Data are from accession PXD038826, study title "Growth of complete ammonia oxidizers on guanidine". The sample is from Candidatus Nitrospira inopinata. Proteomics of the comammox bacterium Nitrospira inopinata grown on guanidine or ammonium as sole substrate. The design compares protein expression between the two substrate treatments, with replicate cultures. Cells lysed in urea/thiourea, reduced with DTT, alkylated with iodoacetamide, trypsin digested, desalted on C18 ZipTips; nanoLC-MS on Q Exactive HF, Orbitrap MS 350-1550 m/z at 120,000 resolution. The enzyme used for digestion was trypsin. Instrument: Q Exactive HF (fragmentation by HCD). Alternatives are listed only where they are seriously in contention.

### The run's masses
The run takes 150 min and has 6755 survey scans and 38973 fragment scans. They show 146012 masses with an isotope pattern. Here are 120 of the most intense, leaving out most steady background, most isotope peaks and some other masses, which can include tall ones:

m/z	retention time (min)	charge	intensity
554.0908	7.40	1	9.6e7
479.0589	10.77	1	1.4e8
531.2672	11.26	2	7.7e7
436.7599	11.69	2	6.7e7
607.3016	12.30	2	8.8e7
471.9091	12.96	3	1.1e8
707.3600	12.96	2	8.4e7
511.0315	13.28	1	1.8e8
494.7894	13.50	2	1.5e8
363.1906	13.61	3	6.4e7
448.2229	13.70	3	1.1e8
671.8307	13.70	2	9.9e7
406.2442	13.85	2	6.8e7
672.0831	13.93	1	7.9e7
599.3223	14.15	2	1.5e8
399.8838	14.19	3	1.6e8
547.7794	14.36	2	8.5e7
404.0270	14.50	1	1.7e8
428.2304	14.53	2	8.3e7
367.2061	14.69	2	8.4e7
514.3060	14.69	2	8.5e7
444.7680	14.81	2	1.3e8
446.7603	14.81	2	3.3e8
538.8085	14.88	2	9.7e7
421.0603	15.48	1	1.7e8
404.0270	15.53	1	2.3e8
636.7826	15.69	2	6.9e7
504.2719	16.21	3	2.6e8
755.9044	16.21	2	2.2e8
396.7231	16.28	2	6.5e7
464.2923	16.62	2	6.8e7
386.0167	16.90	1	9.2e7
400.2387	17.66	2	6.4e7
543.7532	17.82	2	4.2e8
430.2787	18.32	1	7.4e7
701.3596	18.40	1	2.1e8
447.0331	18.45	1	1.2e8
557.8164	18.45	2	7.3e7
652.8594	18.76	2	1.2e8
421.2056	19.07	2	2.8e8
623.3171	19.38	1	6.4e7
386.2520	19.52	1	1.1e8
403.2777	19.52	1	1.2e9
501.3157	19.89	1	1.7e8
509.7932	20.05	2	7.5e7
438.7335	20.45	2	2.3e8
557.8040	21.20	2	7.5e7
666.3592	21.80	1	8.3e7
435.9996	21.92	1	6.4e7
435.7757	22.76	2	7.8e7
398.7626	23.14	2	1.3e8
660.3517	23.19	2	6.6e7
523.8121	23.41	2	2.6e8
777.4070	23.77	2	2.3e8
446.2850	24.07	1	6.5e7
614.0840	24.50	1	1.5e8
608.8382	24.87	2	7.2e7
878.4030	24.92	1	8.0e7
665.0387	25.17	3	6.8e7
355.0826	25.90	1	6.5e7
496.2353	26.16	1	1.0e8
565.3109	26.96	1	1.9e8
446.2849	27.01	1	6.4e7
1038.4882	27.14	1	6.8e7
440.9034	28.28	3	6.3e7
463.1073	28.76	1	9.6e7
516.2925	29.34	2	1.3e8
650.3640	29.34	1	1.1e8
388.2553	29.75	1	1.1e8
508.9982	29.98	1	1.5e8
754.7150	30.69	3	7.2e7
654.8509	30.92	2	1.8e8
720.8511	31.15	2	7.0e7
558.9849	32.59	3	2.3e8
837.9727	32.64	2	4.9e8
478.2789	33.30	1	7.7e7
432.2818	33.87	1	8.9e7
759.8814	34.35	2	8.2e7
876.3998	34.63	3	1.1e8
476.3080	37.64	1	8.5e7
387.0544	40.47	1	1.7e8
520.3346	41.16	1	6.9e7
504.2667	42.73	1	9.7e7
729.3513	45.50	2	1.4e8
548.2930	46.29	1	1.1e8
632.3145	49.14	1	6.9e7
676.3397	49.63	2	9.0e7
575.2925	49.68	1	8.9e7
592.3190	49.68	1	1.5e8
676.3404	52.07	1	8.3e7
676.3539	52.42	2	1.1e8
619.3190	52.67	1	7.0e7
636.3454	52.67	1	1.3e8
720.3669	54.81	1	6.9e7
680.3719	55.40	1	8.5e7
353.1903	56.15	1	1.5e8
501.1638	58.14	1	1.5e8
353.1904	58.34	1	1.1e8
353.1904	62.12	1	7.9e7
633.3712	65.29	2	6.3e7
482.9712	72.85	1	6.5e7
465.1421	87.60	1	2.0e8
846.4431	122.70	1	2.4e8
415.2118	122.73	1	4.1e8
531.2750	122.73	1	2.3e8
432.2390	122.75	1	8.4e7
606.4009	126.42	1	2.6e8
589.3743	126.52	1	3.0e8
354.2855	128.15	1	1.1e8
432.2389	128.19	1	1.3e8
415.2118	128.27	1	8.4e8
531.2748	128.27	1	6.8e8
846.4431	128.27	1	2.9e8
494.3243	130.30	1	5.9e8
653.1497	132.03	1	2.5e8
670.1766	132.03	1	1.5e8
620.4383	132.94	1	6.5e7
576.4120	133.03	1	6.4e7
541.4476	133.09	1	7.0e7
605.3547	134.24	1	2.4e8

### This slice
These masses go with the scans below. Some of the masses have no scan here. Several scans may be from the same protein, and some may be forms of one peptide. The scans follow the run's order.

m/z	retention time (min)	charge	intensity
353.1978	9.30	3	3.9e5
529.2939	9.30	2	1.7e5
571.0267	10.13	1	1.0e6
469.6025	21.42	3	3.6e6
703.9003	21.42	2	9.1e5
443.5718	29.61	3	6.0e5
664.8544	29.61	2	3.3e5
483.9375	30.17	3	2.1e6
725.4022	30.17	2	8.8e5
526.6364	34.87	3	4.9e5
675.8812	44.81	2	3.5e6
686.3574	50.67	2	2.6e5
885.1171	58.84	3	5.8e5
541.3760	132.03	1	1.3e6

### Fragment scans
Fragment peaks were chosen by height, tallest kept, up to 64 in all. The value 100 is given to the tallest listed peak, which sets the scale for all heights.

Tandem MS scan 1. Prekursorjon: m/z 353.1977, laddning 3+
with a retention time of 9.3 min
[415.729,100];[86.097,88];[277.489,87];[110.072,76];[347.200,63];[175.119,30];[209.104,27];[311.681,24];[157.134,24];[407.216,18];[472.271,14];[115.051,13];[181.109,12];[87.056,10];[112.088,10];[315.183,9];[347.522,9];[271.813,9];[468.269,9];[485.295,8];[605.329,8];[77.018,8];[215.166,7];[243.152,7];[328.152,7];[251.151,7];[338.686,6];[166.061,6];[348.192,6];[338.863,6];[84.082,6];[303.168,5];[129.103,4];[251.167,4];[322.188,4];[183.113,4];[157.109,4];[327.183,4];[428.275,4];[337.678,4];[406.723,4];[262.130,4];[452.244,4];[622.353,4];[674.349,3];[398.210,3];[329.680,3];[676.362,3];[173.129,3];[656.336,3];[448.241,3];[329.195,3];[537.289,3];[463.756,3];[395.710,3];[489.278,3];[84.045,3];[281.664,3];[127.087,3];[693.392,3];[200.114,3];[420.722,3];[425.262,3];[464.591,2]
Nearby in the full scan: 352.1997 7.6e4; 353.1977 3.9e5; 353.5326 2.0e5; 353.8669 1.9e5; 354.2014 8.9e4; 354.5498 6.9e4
Peak annotations: imm L/I at 86.097 | a1 at 87.056 | imm H at 110.072 | imm R-17 at 112.088 | b1 at 115.051 | y1-18 at 157.109 | y1 at 175.119 | int HA-28 at 181.109 | int HA at 209.104 | y4^2 at 243.152 | int IH at 251.151 | y7^3 at 277.489 | y5-17^2 at 303.168 | y5^2 at 311.681 | y8^3 at 315.183 | int IHA at 322.188 | y6-17^2 at 338.686 | y6^2 at 347.200 | parent-17^3 at 347.522 | y7-17^2 at 407.216 | y7^2 at 415.729 | y3 at 428.275 | int HGPR at 448.241 | y8-17^2 at 463.756 | y4-17 at 468.269 | y8^2 at 472.271 | y4 at 485.295 | y5-17 at 605.329 | y5 at 622.353 | y6-17 at 676.362 | y6 at 693.392
Proposed sequence: (carb)-AIHAHGPRR
Est. probability: 85%
Lower-ranked matches: none

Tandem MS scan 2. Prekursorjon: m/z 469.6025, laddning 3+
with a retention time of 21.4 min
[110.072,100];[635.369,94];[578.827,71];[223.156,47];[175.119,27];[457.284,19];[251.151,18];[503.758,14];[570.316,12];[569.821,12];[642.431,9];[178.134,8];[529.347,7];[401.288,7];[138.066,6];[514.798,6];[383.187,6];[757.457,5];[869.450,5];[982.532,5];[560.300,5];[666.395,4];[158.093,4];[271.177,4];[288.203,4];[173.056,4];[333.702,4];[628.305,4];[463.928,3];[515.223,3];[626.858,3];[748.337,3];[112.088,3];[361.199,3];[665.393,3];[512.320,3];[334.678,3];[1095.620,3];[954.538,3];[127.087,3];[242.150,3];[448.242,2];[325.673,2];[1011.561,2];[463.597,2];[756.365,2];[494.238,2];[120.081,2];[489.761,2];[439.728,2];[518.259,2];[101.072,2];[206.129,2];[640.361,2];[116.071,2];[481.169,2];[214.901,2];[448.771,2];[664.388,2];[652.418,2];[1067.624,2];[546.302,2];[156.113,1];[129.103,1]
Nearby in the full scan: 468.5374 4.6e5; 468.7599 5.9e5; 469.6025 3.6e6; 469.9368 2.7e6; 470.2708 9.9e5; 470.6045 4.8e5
Peak annotations: imm Q at 101.072 | imm H at 110.072 | imm R-17 at 112.088 | y1-17 at 158.093 | y1 at 175.119 | a2 at 223.156 | int IQ at 242.150 | b2 at 251.151 | y2-17 at 271.177 | y2 at 288.203 | b5^2 at 325.673 | b3-18 at 361.199 | b6^2 at 383.187 | y3 at 401.288 | b7^2 at 439.728 | y7-17^2 at 448.771 | y7^2 at 457.284 | parent-18^3 at 463.597 | parent-17^3 at 463.928 | b4 at 494.238 | b8^2 at 503.758 | y4-17 at 512.320 | y8^2 at 514.798 | int QDRD at 515.223 | y4 at 529.347 | b9^2 at 560.300 | y9-18^2 at 569.821 | y9-17^2 at 570.316 | y9^2 at 578.827 | y10-17^2 at 626.858 | y10^2 at 635.369 | y5 at 642.431 | b6-17 at 748.337 | y6 at 757.457 | y8-17 at 1011.561
Proposed sequence: HIQDRDLQLLR
Est. probability: 99%
Lower-ranked matches: none

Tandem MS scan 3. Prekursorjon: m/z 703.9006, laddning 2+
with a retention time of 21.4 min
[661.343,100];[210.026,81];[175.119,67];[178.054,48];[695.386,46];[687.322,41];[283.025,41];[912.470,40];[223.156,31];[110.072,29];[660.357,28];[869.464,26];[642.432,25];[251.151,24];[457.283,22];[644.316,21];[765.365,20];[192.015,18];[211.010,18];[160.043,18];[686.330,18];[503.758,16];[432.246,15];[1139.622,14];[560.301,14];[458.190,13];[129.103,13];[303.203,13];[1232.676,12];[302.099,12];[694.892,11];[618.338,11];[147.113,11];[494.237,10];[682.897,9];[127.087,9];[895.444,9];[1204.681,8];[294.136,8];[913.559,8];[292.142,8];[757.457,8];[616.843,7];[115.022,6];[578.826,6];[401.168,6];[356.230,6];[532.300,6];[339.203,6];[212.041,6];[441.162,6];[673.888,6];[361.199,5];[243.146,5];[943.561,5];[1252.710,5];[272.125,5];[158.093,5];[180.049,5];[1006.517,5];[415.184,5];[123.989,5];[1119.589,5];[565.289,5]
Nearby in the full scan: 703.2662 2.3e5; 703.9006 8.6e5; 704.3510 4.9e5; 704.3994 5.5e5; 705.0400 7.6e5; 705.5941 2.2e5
The same neutral mass as scan 2, at another charge and at about the same time. Shared peaks include scan 2's b4, b8^2, b9^2, y1, y5, y6, y7^2 and y9^2.
Peak annotations: imm H at 110.072 | y1-17 at 158.093 | y1 at 175.119 | a2 at 223.156 | b2 at 251.151 | b3-18 at 361.199 | y7^2 at 457.283 | b4 at 494.237 | b8^2 at 503.758 | b9^2 at 560.301 | y9^2 at 578.826 | b10^2 at 616.843 | y5 at 642.432 | parent-18^2 at 694.892 | parent-17^2 at 695.386 | y6 at 757.457 | b6 at 765.365 | y7 at 913.559 | b8 at 1006.517 | b9 at 1119.589 | y9-17 at 1139.622 | a10 at 1204.681 | b10 at 1232.676 | y10-17 at 1252.710
Proposed sequence: HIQDRDLQLLR
Est. probability: 99%
Lower-ranked matches: none

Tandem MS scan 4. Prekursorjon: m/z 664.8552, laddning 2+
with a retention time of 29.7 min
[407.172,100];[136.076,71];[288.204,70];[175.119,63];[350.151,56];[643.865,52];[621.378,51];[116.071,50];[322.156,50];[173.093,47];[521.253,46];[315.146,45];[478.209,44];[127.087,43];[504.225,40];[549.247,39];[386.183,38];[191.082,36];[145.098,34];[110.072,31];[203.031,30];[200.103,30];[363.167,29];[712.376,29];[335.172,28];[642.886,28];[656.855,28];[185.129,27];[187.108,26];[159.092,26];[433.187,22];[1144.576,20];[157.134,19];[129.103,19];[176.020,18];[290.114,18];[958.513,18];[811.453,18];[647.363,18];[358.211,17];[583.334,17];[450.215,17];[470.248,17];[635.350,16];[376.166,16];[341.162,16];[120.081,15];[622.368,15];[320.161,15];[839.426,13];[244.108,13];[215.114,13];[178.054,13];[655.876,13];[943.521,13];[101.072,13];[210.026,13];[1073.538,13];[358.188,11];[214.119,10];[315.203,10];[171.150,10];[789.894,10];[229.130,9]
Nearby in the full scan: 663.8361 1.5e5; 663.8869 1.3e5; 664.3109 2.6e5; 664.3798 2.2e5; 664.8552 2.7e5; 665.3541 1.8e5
Peak annotations: imm H at 110.072 | imm F at 120.081 | a2 at 157.134 | y1 at 175.119 | b2 at 185.129 | y2-17 at 215.114 | y4 at 470.248 | y5 at 583.334 | y6 at 712.376 | y8 at 958.513 | y9 at 1073.538 | y10 at 1144.576
Proposed sequence: IAADFVELHTGR
Est. probability: 99%
Lower-ranked matches: none

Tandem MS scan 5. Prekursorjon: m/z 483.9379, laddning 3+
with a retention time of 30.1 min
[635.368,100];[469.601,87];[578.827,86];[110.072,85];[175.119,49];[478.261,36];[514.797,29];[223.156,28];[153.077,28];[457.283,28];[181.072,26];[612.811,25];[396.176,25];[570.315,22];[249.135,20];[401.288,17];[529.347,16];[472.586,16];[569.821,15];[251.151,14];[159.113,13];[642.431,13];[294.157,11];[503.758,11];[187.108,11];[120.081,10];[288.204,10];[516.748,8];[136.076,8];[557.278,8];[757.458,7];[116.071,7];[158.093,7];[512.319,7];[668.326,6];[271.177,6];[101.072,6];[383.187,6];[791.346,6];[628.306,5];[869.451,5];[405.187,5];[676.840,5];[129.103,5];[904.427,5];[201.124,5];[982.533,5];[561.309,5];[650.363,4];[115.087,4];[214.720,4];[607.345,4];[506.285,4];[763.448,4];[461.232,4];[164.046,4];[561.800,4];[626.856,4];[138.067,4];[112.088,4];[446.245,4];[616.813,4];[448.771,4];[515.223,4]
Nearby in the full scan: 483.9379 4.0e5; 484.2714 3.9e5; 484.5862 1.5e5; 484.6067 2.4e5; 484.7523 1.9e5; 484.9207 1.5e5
Compared with scan 3, the neutral mass is about 43.01 Da heavier. The peaks in common include that scan's y1, y5, y6, y7^2 and y9^2. Shifted by that mass: that scan's b2 to 294.157.
Peak annotations: imm Q at 101.072 | imm H at 110.072 | imm R-17 at 112.088 | a1 at 153.077 | y1-17 at 158.093 | y1 at 175.119 | b1 at 181.072 | y2-17 at 271.177 | y2 at 288.204 | b2 at 294.157 | b6-17^2 at 396.176 | y3 at 401.288 | b3-17 at 405.187 | y7-17^2 at 448.771 | y7^2 at 457.283 | b7^2 at 461.232 | parent-17^3 at 478.261 | y8-17^2 at 506.285 | y4-17 at 512.319 | y8^2 at 514.797 | int QDRD at 515.223 | b8-17^2 at 516.748 | y4 at 529.347 | y9-18^2 at 569.821 | y9-17^2 at 570.315 | y9^2 at 578.827 | y10-17^2 at 626.856 | y10^2 at 635.368 | y5 at 642.431 | y6 at 757.458 | b6-17 at 791.346 | b7-17 at 904.427
Proposed sequence: (carb)-HIQDRDLQLLR
Est. probability: 85%
Lower-ranked matches: none

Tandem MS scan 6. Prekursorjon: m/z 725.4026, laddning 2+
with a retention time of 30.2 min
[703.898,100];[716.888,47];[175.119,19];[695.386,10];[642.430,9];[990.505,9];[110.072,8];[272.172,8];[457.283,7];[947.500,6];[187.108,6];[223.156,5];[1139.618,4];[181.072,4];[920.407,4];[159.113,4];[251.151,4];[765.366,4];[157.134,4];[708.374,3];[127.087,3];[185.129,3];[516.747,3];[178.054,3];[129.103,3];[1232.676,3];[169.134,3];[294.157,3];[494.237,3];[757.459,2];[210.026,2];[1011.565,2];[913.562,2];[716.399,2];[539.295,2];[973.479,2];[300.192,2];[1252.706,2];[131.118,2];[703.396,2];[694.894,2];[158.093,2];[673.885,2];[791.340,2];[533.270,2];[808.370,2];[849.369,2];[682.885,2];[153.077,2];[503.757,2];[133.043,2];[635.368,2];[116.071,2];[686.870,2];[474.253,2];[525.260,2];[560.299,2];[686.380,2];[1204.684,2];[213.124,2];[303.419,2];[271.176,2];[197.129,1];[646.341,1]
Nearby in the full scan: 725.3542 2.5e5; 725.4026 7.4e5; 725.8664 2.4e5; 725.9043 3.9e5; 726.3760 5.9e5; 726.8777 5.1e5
The same neutral mass as scan 5, in a different charge state and at about the same time. Recurring here: scan 5's b1, b2, y1, y5, y6, y7^2 and y10^2.
Peak annotations: imm H at 110.072 | a1 at 153.077 | y1-17 at 158.093 | y1 at 175.119 | b1 at 181.072 | y2-17 at 271.176 | b2 at 294.157 | y7^2 at 457.283 | b8-17^2 at 516.747 | b8^2 at 525.260 | y10^2 at 635.368 | y5 at 642.430 | parent-18^2 at 716.399 | parent-17^2 at 716.888 | y6 at 757.459 | b6-17 at 791.340 | b6 at 808.370 | y7 at 913.562 | y8-17 at 1011.565 | y9-17 at 1139.618 | y10-17 at 1252.706
Proposed sequence: (carb)-HIQDRDLQLLR
Est. probability: 90%
Lower-ranked matches: none

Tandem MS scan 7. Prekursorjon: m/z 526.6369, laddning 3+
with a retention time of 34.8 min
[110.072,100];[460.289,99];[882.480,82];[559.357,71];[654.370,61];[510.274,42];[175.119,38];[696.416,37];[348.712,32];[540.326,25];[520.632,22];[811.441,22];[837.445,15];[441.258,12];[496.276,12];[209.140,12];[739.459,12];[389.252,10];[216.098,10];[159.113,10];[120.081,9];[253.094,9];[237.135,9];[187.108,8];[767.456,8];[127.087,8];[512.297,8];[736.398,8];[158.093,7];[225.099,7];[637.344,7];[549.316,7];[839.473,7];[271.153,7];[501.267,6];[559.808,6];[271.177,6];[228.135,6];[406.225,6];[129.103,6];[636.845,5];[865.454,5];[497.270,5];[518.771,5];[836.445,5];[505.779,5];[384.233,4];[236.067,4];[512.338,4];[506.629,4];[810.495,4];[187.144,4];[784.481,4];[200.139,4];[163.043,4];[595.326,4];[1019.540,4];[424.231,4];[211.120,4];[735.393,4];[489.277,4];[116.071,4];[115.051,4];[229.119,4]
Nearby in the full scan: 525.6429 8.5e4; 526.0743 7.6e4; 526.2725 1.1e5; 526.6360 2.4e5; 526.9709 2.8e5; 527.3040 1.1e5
Peak annotations: imm H at 110.072 | b1 at 115.051 | y1-17 at 158.093 | y1 at 175.119 | int NI-28 at 200.139 | int HV-28 at 209.140 | int DH-28 at 225.099 | int NI at 228.135 | int ID at 229.119 | int HV at 237.135 | int DH at 253.094 | b2 at 271.153 | y2-17 at 271.177 | y6^2 at 348.712 | b3 at 384.233 | y3 at 389.252 | y7^2 at 406.225 | b4-17 at 424.231 | b4 at 441.258 | y4 at 460.289 | b9-18^2 at 501.267 | b9^2 at 510.274 | parent-18^3 at 520.632 | b5 at 540.326 | y5 at 559.357 | b10^2 at 559.808 | b11^2 at 595.326 | b12-18^2 at 636.845 | b6-17 at 637.344 | b6 at 654.370 | y6 at 696.416 | a7 at 739.459 | b7 at 767.456 | y7 at 811.441 | b8-17 at 865.454 | b8 at 882.480 | b9 at 1019.540
Proposed sequence: (carb)-ARLGVNIDHVATLR
Est. probability: 70%
Lower-ranked matches: none

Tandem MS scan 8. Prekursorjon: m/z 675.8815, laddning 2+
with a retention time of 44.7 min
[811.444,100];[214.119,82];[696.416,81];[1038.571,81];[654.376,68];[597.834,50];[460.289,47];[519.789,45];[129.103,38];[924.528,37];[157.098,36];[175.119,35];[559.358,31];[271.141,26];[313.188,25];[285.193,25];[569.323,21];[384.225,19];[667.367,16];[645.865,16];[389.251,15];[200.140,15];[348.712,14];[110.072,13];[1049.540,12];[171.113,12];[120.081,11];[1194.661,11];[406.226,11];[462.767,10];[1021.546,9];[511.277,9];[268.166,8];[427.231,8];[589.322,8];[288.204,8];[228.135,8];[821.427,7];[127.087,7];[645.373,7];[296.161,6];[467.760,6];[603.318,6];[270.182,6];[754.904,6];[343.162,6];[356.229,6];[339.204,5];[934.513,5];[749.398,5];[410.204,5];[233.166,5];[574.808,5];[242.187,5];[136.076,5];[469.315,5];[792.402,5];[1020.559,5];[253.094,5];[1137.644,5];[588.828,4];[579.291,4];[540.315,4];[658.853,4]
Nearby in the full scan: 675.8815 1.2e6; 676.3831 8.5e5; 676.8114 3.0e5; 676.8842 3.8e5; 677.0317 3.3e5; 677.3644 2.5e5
Peak annotations: imm H at 110.072 | a1 at 129.103 | b1 at 157.098 | int VA at 171.113 | y1 at 175.119 | int NI-28 at 200.140 | b2 at 214.119 | int NI at 228.135 | int DH at 253.094 | int GVN at 271.141 | a3 at 285.193 | y2 at 288.204 | b3 at 313.188 | int NID at 343.162 | y6^2 at 348.712 | int GVNI at 384.225 | y3 at 389.251 | y7^2 at 406.226 | b4-17 at 410.204 | b4 at 427.231 | y4 at 460.289 | y8^2 at 462.767 | y9-17^2 at 511.277 | y9^2 at 519.789 | b5 at 540.315 | y5 at 559.358 | y10^2 at 569.323 | b11^2 at 588.828 | y11-17^2 at 589.322 | y11^2 at 597.834 | parent-17^2 at 667.367 | y6 at 696.416 | b7 at 792.402 | y7 at 811.444 | y8 at 924.528 | y9-18 at 1020.559 | y9-17 at 1021.546 | y9 at 1038.571 | y10 at 1137.644 | y11 at 1194.661
Proposed sequence: (carb)-LGVNIDHVATLR
Est. probability: 90%
Lower-ranked matches: none

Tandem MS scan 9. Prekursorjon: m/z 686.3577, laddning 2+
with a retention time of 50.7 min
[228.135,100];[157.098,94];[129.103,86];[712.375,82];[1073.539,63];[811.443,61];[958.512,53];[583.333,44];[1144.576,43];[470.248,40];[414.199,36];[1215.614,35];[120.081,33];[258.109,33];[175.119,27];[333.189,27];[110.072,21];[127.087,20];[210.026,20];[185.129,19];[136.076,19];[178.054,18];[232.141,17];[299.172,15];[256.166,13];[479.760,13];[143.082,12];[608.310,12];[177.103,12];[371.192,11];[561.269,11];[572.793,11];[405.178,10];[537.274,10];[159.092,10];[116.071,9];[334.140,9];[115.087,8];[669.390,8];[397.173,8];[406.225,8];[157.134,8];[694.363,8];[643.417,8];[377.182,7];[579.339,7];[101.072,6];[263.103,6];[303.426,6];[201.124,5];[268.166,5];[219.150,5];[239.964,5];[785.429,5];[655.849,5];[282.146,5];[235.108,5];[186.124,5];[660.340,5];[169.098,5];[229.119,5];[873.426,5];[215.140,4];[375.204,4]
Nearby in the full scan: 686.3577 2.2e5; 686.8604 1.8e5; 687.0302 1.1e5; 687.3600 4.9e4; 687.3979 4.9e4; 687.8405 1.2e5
Compared with scan 4, this peptide measures about 43.01 Da heavier. Recurring here: that scan's y1, y4, y5, y6, y8, y9 and y10. Shifted by that mass: scan 4's b2 to 228.135.
Peak annotations: imm H at 110.072 | int AA-28 at 115.087 | imm F at 120.081 | a1 at 129.103 | int AA at 143.082 | b1 at 157.098 | y1 at 175.119 | int VE-28 at 201.124 | b2 at 228.135 | int VE at 229.119 | y2 at 232.141 | int DF-28 at 235.108 | int AAD at 258.109 | int DF at 263.103 | b3 at 299.172 | y3 at 333.189 | int ADF at 334.140 | int AADF at 405.178 | y7^2 at 406.225 | b4 at 414.199 | y4 at 470.248 | y8^2 at 479.760 | y9^2 at 537.274 | b5 at 561.269 | y10^2 at 572.793 | y5 at 583.333 | y11^2 at 608.310 | b6 at 660.340 | y6-18 at 694.363 | y6 at 712.375 | y7 at 811.443 | y8 at 958.512 | y9 at 1073.539 | y10 at 1144.576 | y11 at 1215.614
Proposed sequence: (carb)-IAADFVELHTGR
Est. probability: 90%
Lower-ranked matches: none

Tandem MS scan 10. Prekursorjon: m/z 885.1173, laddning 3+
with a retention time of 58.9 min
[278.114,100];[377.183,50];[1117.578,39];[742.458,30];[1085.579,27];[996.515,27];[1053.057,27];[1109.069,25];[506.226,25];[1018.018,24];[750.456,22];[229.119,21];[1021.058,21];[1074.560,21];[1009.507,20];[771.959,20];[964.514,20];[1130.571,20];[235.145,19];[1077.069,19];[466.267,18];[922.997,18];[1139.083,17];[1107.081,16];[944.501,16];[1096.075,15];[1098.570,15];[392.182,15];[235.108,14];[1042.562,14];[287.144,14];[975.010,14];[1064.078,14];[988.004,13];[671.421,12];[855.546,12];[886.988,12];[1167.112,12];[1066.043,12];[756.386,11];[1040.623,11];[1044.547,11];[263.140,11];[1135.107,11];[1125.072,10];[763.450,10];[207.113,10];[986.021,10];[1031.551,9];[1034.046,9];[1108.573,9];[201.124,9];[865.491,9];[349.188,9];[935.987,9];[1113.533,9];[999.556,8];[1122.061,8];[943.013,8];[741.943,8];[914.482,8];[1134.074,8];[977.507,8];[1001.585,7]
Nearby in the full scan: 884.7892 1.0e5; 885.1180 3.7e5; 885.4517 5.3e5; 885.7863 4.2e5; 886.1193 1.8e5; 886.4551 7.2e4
Peak annotations: nothing assigned
Proposed sequence: no reliable match

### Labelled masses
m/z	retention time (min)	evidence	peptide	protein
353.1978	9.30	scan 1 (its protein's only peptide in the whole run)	(carb)-AIHAHGPRR	atoC (rests on one peptide)
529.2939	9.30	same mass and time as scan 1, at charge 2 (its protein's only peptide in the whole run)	(carb)-AIHAHGPRR	atoC (rests on one peptide)
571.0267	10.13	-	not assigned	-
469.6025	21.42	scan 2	HIQDRDLQLLR	pdxJ
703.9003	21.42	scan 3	HIQDRDLQLLR	pdxJ
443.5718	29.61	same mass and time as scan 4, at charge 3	IAADFVELHTGR	pdxJ
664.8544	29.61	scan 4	IAADFVELHTGR	pdxJ
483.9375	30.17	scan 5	(carb)-HIQDRDLQLLR	pdxJ
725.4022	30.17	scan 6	(carb)-HIQDRDLQLLR	pdxJ
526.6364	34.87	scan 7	(carb)-ARLGVNIDHVATLR (uncertain)	pdxJ, if the peptide is right
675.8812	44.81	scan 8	(carb)-LGVNIDHVATLR	pdxJ
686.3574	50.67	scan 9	(carb)-IAADFVELHTGR	pdxJ
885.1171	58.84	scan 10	not assigned	-
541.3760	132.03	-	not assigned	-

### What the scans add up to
- Scans 2, 3, 4, 5, 6, 8 and 9: 3 peptides of Pyridoxine 5'-phosphate synthase (pdxJ, A0A0S4KTP9, Candidatus Nitrospira). These scans cover residues 4-15, 50-60 and 145-156 of its 237 residues. Scan 7 may belong here too.